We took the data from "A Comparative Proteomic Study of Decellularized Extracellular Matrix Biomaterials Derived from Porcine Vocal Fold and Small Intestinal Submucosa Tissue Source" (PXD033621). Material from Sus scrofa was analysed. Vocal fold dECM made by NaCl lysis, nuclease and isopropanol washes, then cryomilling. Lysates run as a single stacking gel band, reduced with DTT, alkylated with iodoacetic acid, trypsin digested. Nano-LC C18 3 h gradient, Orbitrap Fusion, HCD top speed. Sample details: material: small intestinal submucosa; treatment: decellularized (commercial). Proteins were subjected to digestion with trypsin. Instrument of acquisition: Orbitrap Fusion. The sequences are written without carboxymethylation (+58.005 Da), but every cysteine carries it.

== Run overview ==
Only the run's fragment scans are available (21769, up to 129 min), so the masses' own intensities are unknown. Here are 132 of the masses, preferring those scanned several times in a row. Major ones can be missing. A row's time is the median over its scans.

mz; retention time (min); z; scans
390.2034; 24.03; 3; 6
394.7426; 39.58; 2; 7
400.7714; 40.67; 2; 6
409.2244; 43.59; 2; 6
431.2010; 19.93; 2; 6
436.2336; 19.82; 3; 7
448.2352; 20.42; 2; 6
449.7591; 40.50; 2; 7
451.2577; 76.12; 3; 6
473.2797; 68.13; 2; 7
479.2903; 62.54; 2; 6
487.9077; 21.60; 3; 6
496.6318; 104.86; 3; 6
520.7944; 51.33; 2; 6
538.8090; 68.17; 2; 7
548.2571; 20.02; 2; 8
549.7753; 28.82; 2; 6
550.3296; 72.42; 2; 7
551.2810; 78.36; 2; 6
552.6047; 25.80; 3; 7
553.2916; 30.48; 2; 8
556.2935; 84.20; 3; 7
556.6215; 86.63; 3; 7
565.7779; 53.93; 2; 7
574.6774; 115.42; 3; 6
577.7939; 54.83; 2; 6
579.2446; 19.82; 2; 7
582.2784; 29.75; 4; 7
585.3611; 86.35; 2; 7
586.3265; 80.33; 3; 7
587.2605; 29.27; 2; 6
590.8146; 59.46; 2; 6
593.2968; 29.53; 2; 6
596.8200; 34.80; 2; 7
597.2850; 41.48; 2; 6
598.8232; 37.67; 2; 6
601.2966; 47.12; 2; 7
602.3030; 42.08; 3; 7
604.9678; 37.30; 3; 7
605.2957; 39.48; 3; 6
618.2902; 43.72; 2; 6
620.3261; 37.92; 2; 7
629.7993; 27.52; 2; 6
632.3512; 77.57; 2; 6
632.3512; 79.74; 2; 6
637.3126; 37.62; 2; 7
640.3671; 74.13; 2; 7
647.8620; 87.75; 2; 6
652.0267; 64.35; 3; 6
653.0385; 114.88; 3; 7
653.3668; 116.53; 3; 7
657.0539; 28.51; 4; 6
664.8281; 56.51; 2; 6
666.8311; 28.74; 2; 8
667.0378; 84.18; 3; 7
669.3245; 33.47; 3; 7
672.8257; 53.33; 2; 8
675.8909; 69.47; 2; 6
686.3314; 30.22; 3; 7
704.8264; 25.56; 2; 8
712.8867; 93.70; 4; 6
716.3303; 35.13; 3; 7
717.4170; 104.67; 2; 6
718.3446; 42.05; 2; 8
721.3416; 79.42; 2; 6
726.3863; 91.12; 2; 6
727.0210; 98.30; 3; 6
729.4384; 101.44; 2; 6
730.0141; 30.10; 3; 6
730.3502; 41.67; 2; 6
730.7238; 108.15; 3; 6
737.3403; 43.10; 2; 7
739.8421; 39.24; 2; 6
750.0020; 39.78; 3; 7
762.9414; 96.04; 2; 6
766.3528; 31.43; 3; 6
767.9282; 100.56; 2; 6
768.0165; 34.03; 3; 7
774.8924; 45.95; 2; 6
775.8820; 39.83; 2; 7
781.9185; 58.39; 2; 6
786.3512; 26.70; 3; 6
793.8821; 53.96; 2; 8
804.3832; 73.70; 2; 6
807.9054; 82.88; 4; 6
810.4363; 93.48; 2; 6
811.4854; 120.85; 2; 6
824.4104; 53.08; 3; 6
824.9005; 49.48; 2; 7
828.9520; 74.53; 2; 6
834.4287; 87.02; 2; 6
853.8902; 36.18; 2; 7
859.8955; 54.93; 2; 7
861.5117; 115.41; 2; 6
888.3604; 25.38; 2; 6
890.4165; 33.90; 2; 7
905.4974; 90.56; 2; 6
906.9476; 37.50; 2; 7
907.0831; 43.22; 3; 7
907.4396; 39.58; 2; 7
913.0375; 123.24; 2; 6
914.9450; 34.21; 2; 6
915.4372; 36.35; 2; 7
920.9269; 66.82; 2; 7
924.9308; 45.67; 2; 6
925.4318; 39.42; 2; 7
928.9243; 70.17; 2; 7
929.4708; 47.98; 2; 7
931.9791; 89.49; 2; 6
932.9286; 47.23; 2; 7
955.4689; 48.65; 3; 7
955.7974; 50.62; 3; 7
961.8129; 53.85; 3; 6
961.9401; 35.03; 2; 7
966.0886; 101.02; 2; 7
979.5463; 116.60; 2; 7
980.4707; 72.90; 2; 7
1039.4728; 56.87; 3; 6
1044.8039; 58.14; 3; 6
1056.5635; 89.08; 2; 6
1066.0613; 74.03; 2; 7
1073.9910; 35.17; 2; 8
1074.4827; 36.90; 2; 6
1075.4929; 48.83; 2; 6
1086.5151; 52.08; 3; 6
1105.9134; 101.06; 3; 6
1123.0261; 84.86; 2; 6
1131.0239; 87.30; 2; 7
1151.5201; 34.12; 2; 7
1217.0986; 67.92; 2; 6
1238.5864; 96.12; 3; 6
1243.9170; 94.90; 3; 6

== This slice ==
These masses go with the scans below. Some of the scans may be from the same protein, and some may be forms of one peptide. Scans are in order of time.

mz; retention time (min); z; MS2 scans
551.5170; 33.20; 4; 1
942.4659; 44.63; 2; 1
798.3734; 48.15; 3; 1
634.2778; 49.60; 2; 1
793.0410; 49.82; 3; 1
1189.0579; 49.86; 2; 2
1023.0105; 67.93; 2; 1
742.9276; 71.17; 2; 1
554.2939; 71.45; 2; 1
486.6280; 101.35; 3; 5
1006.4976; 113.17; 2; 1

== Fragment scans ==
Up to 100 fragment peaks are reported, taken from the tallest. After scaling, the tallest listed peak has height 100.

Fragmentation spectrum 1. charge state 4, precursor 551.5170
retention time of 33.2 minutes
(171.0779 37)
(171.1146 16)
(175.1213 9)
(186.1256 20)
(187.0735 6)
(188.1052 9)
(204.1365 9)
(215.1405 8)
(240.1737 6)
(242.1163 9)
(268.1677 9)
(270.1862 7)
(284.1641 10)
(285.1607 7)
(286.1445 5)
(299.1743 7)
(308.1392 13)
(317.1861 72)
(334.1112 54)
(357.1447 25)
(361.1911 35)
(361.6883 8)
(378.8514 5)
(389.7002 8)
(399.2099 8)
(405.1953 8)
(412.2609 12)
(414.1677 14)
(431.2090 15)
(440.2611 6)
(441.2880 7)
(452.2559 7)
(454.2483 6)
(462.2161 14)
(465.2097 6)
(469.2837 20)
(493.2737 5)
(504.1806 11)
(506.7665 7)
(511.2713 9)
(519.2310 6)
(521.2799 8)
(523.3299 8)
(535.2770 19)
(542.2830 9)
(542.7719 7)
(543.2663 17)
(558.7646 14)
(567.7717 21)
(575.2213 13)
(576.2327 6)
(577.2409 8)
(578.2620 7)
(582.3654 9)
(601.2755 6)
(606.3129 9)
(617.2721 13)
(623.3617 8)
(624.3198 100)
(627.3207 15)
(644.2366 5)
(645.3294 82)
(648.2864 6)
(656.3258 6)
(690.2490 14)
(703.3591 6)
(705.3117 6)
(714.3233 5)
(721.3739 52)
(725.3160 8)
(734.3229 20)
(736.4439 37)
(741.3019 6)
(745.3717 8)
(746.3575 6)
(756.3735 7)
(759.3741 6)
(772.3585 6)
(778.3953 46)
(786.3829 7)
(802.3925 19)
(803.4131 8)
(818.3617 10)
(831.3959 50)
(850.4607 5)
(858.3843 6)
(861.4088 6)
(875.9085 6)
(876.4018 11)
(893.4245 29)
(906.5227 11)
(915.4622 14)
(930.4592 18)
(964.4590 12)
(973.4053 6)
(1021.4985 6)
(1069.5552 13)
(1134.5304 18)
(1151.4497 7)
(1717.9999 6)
Candidate peptides: {"GP[+15.9949]LGKP[+15.9949]GLP[+15.9949]GM[+15.9949]P[+15.9949]GADGPP[+15.9949]GHP[+15.9949]GK": "unlikely"}
From: Fibrillar collagen NC1 domain-containing protein (A0A8D1RWC2), if the peptide is right
Peak annotations: 171.08 b2 | 186.13 y2-H2O | 204.14 y2 | 242.12 internal-P[+15.9949]GA | 284.16 b3 | 299.17 y3-H2O | 308.14 internal-P[+15.9949]GH | 317.19 y3 | 357.14 internal-P[+15.9949]GAD | 361.19 y7(2+) | 378.85 y12(3+) | 389.70 y8(2+) | 405.20 internal-PP[+15.9949]GH | 412.26 internal-P[+15.9949]LGK | 414.17 internal-P[+15.9949]GADG | 441.29 a5 | 452.26 b5-NH3 | 454.25 y4 | 469.28 b5 | 511.27 y5 | 535.28 b11(2+) | 558.76 y12-H2O(2+) | 567.77 y12(2+) | 601.28 internal-P[+15.9949]GLP[+15.9949]GM[+15.9949] | 624.32 y6 | 721.37 y7 | 778.40 y8 | 876.40 y9-NH3 | 893.42 y9 | 964.46 y10 | 1021.50 y11 | 1069.56 b11 | 1134.53 y12

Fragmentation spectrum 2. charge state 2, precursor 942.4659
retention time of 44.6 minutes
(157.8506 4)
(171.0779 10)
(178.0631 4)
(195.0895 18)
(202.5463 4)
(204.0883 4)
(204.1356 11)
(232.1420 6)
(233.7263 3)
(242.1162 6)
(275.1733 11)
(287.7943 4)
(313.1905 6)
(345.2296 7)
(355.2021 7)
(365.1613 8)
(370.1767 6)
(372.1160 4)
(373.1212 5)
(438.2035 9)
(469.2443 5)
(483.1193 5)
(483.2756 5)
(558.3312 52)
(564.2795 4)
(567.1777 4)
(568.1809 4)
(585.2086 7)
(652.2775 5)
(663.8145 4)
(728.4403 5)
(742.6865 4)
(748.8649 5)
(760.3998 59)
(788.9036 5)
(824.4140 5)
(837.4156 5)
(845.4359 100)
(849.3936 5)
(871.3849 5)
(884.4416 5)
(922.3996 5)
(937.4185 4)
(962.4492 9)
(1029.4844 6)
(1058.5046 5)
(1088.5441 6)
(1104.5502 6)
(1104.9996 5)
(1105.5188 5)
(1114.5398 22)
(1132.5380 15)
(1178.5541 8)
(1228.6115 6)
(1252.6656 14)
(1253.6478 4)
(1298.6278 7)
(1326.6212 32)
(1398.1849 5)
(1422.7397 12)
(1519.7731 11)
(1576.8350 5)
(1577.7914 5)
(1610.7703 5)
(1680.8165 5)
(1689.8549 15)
Candidate peptides: {"GHP[+15.9949]GPP[+15.9949]GPP[+15.9949]GEQGLP[+15.9949]GLAGK": "unlikely"}
From: Fibrillar collagen NC1 domain-containing protein (A0A8D1RWC2), if the peptide is right
Peak annotations: 171.08 internal-P[+15.9949]G | 195.09 b2 | 204.14 y2 | 275.17 y3 | 355.20 internal-P[+15.9949]GLA | 365.16 b4 | 438.20 internal-P[+15.9949]GPP[+15.9949]G | 558.33 y6 | 663.81 b14(2+) | 728.44 y8 | 760.40 y16(2+) | 788.90 y17(2+) | 845.44 y18(2+) | 1252.67 y13 | 1298.63 a14 | 1326.62 b14 | 1422.74 y15 | 1680.82 b18 | 1689.85 y18

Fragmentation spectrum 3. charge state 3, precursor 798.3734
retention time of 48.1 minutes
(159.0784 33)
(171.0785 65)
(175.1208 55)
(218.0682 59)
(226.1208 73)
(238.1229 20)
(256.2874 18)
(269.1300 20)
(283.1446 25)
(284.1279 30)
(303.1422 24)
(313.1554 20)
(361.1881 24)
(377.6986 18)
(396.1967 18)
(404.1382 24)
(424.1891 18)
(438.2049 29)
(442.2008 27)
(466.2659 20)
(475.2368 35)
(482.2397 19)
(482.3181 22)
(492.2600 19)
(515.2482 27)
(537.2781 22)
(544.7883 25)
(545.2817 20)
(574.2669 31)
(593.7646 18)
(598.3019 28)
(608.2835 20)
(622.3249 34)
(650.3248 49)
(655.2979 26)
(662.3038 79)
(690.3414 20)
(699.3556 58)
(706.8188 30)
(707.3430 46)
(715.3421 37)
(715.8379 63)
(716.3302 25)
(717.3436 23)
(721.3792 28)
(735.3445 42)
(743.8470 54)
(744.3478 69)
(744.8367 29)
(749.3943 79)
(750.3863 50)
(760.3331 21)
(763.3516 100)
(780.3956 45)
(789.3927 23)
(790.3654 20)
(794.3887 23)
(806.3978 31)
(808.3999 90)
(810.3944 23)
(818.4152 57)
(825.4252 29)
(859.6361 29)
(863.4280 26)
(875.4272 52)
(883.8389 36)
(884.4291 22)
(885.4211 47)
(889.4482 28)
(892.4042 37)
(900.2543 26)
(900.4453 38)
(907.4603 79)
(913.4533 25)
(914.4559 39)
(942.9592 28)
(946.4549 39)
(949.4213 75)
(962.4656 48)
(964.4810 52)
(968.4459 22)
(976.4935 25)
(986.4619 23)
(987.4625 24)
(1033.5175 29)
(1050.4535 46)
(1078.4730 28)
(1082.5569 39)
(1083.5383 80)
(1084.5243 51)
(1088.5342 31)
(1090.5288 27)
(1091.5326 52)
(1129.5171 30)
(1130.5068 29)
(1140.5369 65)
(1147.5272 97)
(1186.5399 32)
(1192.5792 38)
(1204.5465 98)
Candidate peptides: {"TGP[+15.9949]P[+15.9949]GPP[+15.9949]GVVGPQGPTGETGPM[+15.9949]GER": "possible", "TGP[+15.9949]P[+15.9949]GPP[+15.9949]GVVGPQGPTGETGP[+15.9949]MGER": "unlikely"}
Localization is not certain.
From: Fibrillar collagen NC1 domain-containing protein (A0A8D1RWC2), if the peptide is right
Peak annotations (best match): 159.08 b2 | 175.12 y1 | 283.14 internal-GPQ | 284.13 internal-GP[+15.9949]P[+15.9949] | 303.14 y5(2+) | 313.16 internal-GPTG | 361.19 y3 | 424.19 b5-H2O | 438.20 internal-P[+15.9949]GPP[+15.9949]G | 442.20 b5 | 537.28 internal-P[+15.9949]GPP[+15.9949]GV | 574.27 y11(2+) | 593.76 y12-H2O(2+) | 598.30 y6-CH4SO | 662.30 y6 | 699.36 y7-CH4SO | 706.82 y14-NH3(2+) | 715.34 y14(2+) | 715.84 y14(2+)+i | 735.34 y15-NH3(2+) | 743.85 y15(2+) | 744.35 y15(2+)+i | 763.35 y7 | 780.40 a9 | 790.37 b9-H2O | 808.40 b9 | 885.42 y9-CH4SO | 889.45 b10-H2O | 892.40 y8 | 907.46 b10 | 946.45 b11-H2O | 949.42 y9 | 964.48 b11 | 976.49 y20(2+) | 986.46 y10-CH4SO | 987.46 y10-CH4SO+i | 1050.45 y10 | 1129.52 y11-H2O | 1130.51 y11-NH3 | 1147.53 y11 | 1186.54 y12-H2O | 1204.55 y12

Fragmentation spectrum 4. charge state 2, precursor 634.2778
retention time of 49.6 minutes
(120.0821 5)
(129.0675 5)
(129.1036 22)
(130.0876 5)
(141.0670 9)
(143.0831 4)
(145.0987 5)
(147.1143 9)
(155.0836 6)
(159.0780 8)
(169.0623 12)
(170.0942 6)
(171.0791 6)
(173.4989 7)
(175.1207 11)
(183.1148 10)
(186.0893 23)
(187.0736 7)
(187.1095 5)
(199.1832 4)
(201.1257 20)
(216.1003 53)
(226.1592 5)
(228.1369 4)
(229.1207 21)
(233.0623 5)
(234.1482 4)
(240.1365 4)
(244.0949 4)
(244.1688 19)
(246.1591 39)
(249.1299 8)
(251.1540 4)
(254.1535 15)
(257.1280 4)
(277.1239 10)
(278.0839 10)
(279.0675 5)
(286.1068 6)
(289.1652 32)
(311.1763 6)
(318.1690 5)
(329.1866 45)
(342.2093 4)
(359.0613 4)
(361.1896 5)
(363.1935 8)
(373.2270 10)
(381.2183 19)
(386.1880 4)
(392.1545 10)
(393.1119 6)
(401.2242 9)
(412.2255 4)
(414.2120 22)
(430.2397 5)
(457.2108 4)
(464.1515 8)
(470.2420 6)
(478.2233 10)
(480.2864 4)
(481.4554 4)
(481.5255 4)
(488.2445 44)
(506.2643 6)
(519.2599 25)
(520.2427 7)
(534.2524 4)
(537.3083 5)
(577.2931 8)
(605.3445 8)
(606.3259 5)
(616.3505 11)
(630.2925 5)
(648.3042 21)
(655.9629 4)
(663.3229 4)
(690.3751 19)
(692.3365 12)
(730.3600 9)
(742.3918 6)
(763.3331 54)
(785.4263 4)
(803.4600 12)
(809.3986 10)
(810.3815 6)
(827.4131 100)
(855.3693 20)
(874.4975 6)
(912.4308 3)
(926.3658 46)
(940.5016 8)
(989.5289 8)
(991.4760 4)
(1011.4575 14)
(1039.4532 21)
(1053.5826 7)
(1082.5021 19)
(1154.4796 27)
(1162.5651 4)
Candidate peptides: {"LDLM[+31.9898]DEGTDAR": "probable"}
From: Dynamin-2 (A0A481AK06)
Peak annotations: 175.12 y1 | 201.13 a2 | 229.12 b2 | 246.16 y2 | 342.21 b3 | 361.19 y3 | 392.15 internal-DLM[+31.9898] | 519.26 y5 | 630.29 y6-H2O | 648.30 y6 | 763.33 y7 | 926.37 y8 | 1039.45 y9 | 1154.48 y10

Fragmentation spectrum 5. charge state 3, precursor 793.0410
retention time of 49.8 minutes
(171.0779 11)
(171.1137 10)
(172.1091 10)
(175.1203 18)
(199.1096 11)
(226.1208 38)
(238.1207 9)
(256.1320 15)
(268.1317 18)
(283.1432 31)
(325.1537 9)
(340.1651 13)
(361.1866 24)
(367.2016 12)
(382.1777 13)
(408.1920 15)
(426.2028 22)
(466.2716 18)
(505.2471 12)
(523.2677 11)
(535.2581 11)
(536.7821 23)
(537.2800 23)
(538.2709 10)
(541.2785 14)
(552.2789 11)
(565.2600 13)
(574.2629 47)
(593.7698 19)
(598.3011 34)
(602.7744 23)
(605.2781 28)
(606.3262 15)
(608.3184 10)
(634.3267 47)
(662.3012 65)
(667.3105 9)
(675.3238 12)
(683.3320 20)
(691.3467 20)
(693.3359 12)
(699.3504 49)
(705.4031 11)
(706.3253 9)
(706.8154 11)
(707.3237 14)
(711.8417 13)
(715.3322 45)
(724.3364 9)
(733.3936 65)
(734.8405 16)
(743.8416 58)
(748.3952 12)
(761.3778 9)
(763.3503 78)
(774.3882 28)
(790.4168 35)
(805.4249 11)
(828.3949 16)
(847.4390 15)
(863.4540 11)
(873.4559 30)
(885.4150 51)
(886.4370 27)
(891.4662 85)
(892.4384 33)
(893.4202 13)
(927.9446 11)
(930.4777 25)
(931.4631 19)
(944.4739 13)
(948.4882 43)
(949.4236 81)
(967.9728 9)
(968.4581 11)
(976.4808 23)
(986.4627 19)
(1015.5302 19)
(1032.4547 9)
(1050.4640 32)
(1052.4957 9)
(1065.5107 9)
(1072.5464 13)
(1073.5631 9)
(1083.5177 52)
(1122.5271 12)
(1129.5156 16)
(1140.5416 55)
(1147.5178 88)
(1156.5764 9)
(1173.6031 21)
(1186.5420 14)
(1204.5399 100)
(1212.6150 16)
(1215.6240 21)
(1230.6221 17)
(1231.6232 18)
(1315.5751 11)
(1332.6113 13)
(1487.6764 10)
Candidate peptides: {"TGPP[+15.9949]GPP[+15.9949]GVVGPQGPTGETGPM[+15.9949]GER": "possible", "TGPP[+15.9949]GPP[+15.9949]GVVGPQGPTGETGP[+15.9949]MGER": "unlikely"}
Localization is not certain.
From: Fibrillar collagen NC1 domain-containing protein (A0A8D1RWC2), if the peptide is right
Peak annotations (best match): 171.08 internal-P[+15.9949]G | 171.11 internal-PT-CO | 175.12 y1 | 199.11 internal-PT | 226.12 internal-PQ | 238.12 b3-H2O | 256.13 b3 | 268.13 internal-GPP[+15.9949] | 283.14 internal-GPQ | 325.15 internal-GPP[+15.9949]G | 340.17 internal-GPQG | 361.19 y3 | 367.20 internal-PP[+15.9949]GV | 382.18 y7(2+) | 408.19 b5-H2O | 426.20 b5 | 466.27 internal-PP[+15.9949]GVV | 505.25 b6-H2O | 535.26 internal-PP[+15.9949]GPP[+15.9949]G | 538.27 internal-PQGPTG | 541.28 y5-CH4SO | 565.26 y11-H2O(2+) | 574.26 y11(2+) | 593.77 y12-H2O(2+) | 598.30 y6-CH4SO | 602.77 y12(2+) | 605.28 y5 | 662.30 y6 | 675.32 b8-H2O | 683.33 y14-CH4SO(2+) | 699.35 y7-CH4SO | 706.33 y14-H2O(2+) | 706.82 y14-NH3(2+) | 707.32 y14-NH3(2+)+i | 711.84 y15-CH4SO(2+) | 715.33 y14(2+) | 734.84 y15-H2O(2+) | 743.84 y15(2+) | 763.35 y7 | 774.39 b9-H2O | 828.39 y8-CH4SO | 873.46 b10-H2O | 885.42 y9-CH4SO | 891.47 b10 | 927.94 y19(2+) | 930.48 b11-H2O | 944.47 y20-CH4SO(2+) | 948.49 b11 | 949.42 y9 | 976.48 y20(2+) | 986.46 y10-CH4SO | 1032.45 y10-H2O | 1050.46 y10 | 1052.50 y22-H2O(2+) | 1083.52 y11-CH4SO | 1129.52 y11-H2O | 1140.54 y12-CH4SO | 1147.52 y11 | 1156.58 b13-NH3 | 1173.60 b13 | 1204.54 y12 | 1212.62 b14-H2O | 1230.62 b14 | 1231.62 b14+i | 1315.58 y13-NH3 | 1332.61 y13

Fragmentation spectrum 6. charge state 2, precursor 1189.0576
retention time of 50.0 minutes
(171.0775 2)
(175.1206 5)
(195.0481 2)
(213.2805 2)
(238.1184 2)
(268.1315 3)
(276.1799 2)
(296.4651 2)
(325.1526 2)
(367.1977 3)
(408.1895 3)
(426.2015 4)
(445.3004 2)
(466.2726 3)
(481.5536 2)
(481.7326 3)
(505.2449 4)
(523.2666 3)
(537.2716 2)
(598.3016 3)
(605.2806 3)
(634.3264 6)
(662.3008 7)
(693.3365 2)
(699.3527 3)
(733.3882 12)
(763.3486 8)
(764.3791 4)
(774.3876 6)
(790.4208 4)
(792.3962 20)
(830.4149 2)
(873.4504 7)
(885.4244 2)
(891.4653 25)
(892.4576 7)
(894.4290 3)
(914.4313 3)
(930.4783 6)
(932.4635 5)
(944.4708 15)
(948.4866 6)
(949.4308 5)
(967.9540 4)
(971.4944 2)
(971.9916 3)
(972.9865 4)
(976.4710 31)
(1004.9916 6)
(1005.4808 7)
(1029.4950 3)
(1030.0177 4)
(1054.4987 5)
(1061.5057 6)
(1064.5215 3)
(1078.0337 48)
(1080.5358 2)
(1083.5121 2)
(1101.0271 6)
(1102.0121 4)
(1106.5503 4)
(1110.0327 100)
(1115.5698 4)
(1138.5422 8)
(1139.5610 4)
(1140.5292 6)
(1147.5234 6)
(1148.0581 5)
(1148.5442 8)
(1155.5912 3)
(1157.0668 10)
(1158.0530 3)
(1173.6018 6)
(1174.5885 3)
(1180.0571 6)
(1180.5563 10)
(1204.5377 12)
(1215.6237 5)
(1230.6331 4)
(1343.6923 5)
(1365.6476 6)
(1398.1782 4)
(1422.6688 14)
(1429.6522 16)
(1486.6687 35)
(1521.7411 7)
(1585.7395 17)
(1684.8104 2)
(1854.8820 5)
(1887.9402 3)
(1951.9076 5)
Candidate peptides: {"TGPP[+15.9949]GPP[+15.9949]GVVGPQGPTGETGPM[+15.9949]GER": "possible", "TGPP[+15.9949]GPP[+15.9949]GVVGPQGPTGETGP[+15.9949]MGER": "unlikely"}
Localization is not certain.
From: Fibrillar collagen NC1 domain-containing protein (A0A8D1RWC2), if the peptide is right
Peak annotations (best match): 171.08 internal-P[+15.9949]G | 175.12 y1 | 238.12 b3-H2O | 268.13 internal-GPP[+15.9949] | 325.15 internal-GPP[+15.9949]G | 408.19 b5-H2O | 426.20 b5 | 466.27 internal-PP[+15.9949]GVV | 505.24 b6-H2O | 537.27 internal-P[+15.9949]GPP[+15.9949]GV | 598.30 y6-CH4SO | 605.28 y5 | 662.30 y6 | 699.35 y7-CH4SO | 763.35 y7 | 774.39 b9-H2O | 792.40 b9 | 873.45 b10-H2O | 891.47 b10 | 930.48 b11-H2O | 944.47 y20-CH4SO(2+) | 948.49 b11 | 967.95 y20-NH3(2+) | 972.99 y21-CH4SO(2+) | 976.47 y20(2+) | 1004.99 y21(2+) | 1061.51 y22(2+) | 1078.03 y23-CH4SO(2+) | 1083.51 y11-CH4SO | 1101.03 y23-H2O(2+) | 1106.55 y24-CH4SO(2+) | 1110.03 y23(2+) | 1138.54 y24(2+) | 1147.52 y11 | 1155.59 b13-H2O | 1157.07 p-CH4SO(2+) | 1173.60 b13 | 1180.06 p-H2O(2+) | 1180.56 p-NH3(2+) | 1204.54 y12 | 1230.63 b14 | 1365.65 y14-CH4SO | 1422.67 y15-CH4SO | 1429.65 y14 | 1486.67 y15 | 1521.74 y16-CH4SO | 1585.74 y16 | 1684.81 y17 | 1854.88 y19 | 1887.94 y20-CH4SO

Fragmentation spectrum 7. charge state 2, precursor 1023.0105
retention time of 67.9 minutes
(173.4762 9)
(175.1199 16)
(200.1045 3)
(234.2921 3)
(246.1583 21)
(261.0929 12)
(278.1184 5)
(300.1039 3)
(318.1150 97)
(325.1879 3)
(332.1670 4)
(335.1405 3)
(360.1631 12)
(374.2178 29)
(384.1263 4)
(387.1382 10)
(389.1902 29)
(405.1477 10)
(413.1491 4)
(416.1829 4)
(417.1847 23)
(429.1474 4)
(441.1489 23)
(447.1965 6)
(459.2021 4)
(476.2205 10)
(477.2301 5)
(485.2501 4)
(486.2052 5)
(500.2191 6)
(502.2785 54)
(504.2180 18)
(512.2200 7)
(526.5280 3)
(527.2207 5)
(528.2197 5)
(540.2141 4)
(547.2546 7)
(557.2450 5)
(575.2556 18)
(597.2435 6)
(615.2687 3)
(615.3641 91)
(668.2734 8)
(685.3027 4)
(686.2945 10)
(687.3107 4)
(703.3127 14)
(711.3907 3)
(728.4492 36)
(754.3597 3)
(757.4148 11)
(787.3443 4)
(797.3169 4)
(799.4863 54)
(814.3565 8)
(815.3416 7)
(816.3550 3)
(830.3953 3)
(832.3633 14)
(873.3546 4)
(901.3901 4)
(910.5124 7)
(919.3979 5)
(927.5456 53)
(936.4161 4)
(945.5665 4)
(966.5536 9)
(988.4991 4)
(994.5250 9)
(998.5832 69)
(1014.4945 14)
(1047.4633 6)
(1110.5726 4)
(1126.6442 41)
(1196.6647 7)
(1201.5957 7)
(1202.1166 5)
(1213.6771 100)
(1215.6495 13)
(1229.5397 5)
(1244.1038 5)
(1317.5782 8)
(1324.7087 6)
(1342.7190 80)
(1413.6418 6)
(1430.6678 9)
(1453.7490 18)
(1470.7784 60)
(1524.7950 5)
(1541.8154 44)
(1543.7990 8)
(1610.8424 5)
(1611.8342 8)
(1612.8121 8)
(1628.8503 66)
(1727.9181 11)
Candidate peptides: {"GP[+15.9949]M[+15.9949]VSAQESQAQAILQQAR": "likely"}
From: Fibrillar collagen NC1 domain-containing protein (A0A8D1RWC2), if the peptide is right
Peak annotations: 175.12 y1 | 200.10 internal-AQ | 246.16 y2 | 261.09 internal-P[+15.9949]M[+15.9949] | 300.10 b3-H2O | 318.12 b3 | 360.16 internal-P[+15.9949]M[+15.9949]V | 374.22 y3 | 389.19 a4 | 416.18 internal-SAQE | 417.18 b4 | 447.20 internal-P[+15.9949]M[+15.9949]VS | 476.22 a5 | 485.25 y4-NH3 | 486.21 b5-H2O | 502.28 y4 | 504.22 b5 | 557.25 b6-H2O | 575.26 b6 | 615.36 y5 | 685.30 b7-H2O | 686.29 b7-NH3 | 703.31 b7 | 728.45 y6 | 799.49 y7 | 832.36 b8 | 910.51 y8-NH3 | 919.40 b9 | 927.55 y8 | 998.58 y9 | 1014.49 p-NH3(2+) | 1126.64 y10 | 1213.68 y11 | 1317.58 b13 | 1324.71 y12-H2O | 1342.72 y12 | 1413.64 b14-NH3 | 1430.67 b14 | 1453.75 y13-NH3 | 1470.78 y13 | 1524.80 y14-NH3 | 1541.82 y14 | 1610.84 y15-H2O | 1611.83 y15-NH3 | 1628.85 y15 | 1727.92 y16

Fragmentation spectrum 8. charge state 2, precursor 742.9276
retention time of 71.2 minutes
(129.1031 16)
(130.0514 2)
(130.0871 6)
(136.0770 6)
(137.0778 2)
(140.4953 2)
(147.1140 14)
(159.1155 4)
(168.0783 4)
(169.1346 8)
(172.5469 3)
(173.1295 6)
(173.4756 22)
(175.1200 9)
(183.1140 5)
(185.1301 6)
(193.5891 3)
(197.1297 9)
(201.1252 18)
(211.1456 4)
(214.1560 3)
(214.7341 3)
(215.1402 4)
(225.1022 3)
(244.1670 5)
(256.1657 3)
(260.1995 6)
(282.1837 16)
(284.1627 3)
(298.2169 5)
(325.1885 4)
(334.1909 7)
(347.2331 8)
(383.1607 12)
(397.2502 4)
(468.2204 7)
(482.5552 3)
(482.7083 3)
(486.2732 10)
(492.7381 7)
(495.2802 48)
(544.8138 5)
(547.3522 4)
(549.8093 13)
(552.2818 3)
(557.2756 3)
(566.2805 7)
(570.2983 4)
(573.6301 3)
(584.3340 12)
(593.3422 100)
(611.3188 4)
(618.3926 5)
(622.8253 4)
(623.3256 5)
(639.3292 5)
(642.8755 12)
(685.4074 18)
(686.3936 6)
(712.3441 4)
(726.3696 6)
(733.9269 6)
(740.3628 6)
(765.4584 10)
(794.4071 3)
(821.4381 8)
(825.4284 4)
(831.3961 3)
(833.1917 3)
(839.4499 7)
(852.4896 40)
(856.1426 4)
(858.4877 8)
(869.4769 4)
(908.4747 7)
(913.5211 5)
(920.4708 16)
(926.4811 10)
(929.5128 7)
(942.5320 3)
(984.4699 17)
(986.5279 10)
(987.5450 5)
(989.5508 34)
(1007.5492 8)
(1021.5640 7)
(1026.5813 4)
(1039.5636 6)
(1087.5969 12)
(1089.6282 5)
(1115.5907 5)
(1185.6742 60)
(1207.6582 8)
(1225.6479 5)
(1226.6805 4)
Candidate peptides: {"ISVPVHSFASLSIK": "confident"}
From: Desmin (A0A480N9U1)
Peak annotations: 129.10 y1-H2O | 130.09 y1-NH3 | 147.11 y1 | 169.13 internal-VP-CO | 173.13 a2 | 183.11 b2-H2O | 197.13 internal-VP | 201.13 b2 | 225.10 internal-HS | 260.20 y2 | 282.18 b3-H2O | 284.16 internal-SVP | 334.19 internal-PVH | 347.23 y3 | 397.25 b4 | 486.27 y9-H2O(2+) | 495.28 y9(2+) | 544.81 y10(2+) | 547.35 y5 | 584.33 y11-H2O(2+) | 593.34 y11(2+) | 618.39 y6 | 639.33 internal-PVHSFA | 642.88 y12(2+) | 686.39 y13(2+) | 733.93 p-H2O(2+) | 765.46 y7 | 852.49 y8 | 989.55 y9 | 1007.55 b10-H2O | 1185.67 y11 | 1207.66 b12-H2O

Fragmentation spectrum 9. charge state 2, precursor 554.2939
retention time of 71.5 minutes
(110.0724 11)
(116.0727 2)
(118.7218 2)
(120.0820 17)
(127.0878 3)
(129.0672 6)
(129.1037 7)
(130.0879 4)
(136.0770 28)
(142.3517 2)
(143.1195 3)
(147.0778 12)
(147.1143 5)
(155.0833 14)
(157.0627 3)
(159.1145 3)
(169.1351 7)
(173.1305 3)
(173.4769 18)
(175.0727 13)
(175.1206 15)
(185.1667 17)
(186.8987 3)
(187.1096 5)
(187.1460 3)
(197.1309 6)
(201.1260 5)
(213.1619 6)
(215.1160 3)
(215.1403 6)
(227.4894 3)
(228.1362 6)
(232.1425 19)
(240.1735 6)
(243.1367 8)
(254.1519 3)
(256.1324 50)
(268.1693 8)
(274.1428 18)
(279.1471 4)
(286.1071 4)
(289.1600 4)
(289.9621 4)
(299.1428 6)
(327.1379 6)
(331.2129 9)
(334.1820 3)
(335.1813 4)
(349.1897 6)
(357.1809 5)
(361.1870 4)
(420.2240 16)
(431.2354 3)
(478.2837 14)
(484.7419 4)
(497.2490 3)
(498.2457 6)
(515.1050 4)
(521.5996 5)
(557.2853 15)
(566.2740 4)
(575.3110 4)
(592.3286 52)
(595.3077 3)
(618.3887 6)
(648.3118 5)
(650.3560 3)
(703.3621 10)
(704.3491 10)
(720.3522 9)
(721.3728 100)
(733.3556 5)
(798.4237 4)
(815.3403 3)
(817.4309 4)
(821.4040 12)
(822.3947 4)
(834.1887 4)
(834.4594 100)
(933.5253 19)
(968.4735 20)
Candidate peptides: {"SSVLENFVGR": "confident"}
From: Dynamin-2 (A0A481AK06)
Peak annotations: 120.08 imm(F) | 147.08 a2 | 157.06 b2-H2O | 159.11 internal-SV-CO | 175.07 b2 | 175.12 y1 | 185.17 internal-VL-CO | 187.11 internal-SV | 213.16 internal-VL | 215.12 y2-NH3 | 215.14 internal-LE-CO | 232.14 y2 | 243.14 internal-LE | 256.13 b3-H2O | 274.14 b3 | 331.21 y3 | 357.18 internal-LEN | 361.19 y6(2+) | 478.28 y4 | 592.33 y5 | 703.36 y6-H2O | 704.35 y6-NH3 | 721.37 y6 | 817.43 y7-NH3 | 834.46 y7 | 933.53 y8

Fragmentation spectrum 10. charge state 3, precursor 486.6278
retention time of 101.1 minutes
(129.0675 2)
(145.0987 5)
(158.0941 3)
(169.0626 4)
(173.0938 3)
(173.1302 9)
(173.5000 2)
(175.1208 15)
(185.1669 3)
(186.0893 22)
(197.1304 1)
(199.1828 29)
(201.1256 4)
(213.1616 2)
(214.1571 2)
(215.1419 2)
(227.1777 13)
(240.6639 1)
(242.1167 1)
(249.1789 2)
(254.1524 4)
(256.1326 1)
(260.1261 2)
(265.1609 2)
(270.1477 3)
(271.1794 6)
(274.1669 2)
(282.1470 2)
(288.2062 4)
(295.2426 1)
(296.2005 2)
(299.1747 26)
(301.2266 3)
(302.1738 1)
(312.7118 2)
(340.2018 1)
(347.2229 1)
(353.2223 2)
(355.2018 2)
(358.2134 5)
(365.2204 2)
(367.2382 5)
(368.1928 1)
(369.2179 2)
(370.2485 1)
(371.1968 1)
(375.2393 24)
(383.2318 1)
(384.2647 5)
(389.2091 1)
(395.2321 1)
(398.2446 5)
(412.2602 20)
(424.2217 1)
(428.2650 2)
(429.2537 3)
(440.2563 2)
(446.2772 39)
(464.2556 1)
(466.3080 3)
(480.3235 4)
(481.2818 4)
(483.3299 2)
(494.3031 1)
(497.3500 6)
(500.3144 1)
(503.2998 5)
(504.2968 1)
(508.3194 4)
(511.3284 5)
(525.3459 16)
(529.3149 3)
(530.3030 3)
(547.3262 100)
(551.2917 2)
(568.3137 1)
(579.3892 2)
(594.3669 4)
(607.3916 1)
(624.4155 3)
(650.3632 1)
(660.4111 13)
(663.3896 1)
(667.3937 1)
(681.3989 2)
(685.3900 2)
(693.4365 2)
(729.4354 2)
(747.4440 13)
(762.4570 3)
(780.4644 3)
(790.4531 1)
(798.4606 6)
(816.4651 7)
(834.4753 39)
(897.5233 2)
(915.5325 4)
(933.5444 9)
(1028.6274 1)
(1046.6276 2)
Candidate peptides: {"LIGQIVSSITASLR": "confident"}
From: Tubulin alpha-1A chain (TUBA1A, P02550)
Peak annotations: 145.10 internal-TA-CO | 158.09 y1-NH3 | 173.09 internal-TA | 173.13 internal-SI-CO | 175.12 y1 | 185.17 internal-IV-CO | 186.09 internal-GQ | 197.13 internal-IT-H2O | 199.18 a2 | 201.13 internal-SI | 213.16 internal-IV | 215.14 internal-IT | 227.18 b2 | 242.12 internal-TAS-H2O | 260.13 internal-TAS | 265.16 y5-H2O(2+) | 271.18 y2-NH3 | 274.17 y5(2+) | 288.21 y2 | 299.17 internal-IGQ | 302.17 internal-SIT | 358.21 y3-NH3 | 365.22 y7-H2O(2+) | 375.24 y3 | 384.26 a4 | 389.21 internal-SSIT | 395.23 b4-NH3 | 398.24 internal-GQIV | 412.26 b4 | 428.27 y4-H2O | 429.25 y4-NH3 | 446.28 y4 | 497.35 a5 | 508.32 b5-NH3 | 525.35 b5 | 529.31 y5-H2O | 530.30 y5-NH3 | 547.33 y5 | 607.39 b6-NH3 | 624.42 b6 | 660.41 y6 | 693.44 b7-H2O | 729.44 y7-H2O | 747.44 y7 | 780.46 b8-H2O | 816.47 y8-H2O | 834.48 y8 | 915.53 y9-H2O | 933.54 y9 | 1028.63 y10-H2O | 1046.63 y10

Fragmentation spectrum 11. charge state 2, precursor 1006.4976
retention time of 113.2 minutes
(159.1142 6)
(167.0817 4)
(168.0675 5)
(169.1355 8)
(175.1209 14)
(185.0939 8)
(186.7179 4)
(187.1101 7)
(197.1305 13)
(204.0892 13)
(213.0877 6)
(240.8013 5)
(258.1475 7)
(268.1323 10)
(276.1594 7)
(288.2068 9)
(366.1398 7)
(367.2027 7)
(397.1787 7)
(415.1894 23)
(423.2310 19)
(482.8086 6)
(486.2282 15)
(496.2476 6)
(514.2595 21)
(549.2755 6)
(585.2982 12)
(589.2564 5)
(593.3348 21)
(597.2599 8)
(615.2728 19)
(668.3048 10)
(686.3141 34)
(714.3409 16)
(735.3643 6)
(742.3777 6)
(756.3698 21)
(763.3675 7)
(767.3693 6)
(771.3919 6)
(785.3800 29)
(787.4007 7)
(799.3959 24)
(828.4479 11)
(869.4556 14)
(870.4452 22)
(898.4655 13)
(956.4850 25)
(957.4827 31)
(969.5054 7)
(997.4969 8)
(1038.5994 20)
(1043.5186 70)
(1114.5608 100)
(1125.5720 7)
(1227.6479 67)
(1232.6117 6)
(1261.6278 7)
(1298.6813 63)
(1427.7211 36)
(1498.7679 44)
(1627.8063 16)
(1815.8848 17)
Candidate peptides: {"VPSTEAEALASSLM[+31.9898]GLFEK": "probable"}
From: Rab GDP dissociation inhibitor beta (GDI2, Q6Q7J2)
Peak annotations: 169.14 a2 | 185.09 internal-PS | 197.13 b2 | 258.15 y2-H2O | 276.16 y2 | 367.20 b4-H2O | 415.19 internal-PSTE | 423.23 y3 | 486.23 internal-PSTEA | 496.25 b5-H2O | 514.26 b5 | 549.28 y10-NH3(2+) | 585.30 b6 | 593.33 y5 | 615.27 internal-PSTEAE | 714.34 b7 | 756.37 y6 | 767.37 b8-H2O | 785.38 b8 | 869.46 y7 | 898.47 b9 | 956.49 y8 | 969.51 b10 | 997.50 p-H2O(2+) | 1043.52 y9 | 1114.56 y10 | 1125.57 b12-H2O | 1227.65 y11 | 1298.68 y12 | 1427.72 y13 | 1498.77 y14 | 1627.81 y15 | 1815.88 y17

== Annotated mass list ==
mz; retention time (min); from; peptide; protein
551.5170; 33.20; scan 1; GP[+15.9949]LGKP[+15.9949]GLP[+15.9949]GM[+15.9949]P[+15.9949]GADGPP[+15.9949]GHP[+15.9949]GK (only a guess); Fibrillar collagen NC1 domain-containing protein (A0A8D1RWC2), if the peptide is right
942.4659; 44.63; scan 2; GHP[+15.9949]GPP[+15.9949]GPP[+15.9949]GEQGLP[+15.9949]GLAGK (only a guess); Fibrillar collagen NC1 domain-containing protein (A0A8D1RWC2), if the peptide is right
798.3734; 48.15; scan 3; TGP[+15.9949]P[+15.9949]GPP[+15.9949]GVVGPQGPTGETGPM[+15.9949]GER (only a guess); Fibrillar collagen NC1 domain-containing protein (A0A8D1RWC2), if the peptide is right
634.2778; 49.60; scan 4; LDLM[+31.9898]DEGTDAR; Dynamin-2 (A0A481AK06)
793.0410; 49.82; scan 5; TGPP[+15.9949]GPP[+15.9949]GVVGPQGPTGETGPM[+15.9949]GER (only a guess); Fibrillar collagen NC1 domain-containing protein (A0A8D1RWC2), if the peptide is right
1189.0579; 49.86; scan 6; TGPP[+15.9949]GPP[+15.9949]GVVGPQGPTGETGPM[+15.9949]GER (uncertain); Fibrillar collagen NC1 domain-containing protein (A0A8D1RWC2), if the peptide is right
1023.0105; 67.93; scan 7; GP[+15.9949]M[+15.9949]VSAQESQAQAILQQAR (uncertain); Fibrillar collagen NC1 domain-containing protein (A0A8D1RWC2), if the peptide is right
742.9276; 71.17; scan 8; ISVPVHSFASLSIK; Desmin (A0A480N9U1)
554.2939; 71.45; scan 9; SSVLENFVGR; Dynamin-2 (A0A481AK06)
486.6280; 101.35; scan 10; LIGQIVSSITASLR; TUBA1A
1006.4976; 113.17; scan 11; VPSTEAEALASSLM[+31.9898]GLFEK; GDI2

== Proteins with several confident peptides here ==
- Scans 4 and 9: 2 peptides of Dynamin-2 (A0A481AK06). These scans cover residues 45-54 and 207-217 of its 881 residues.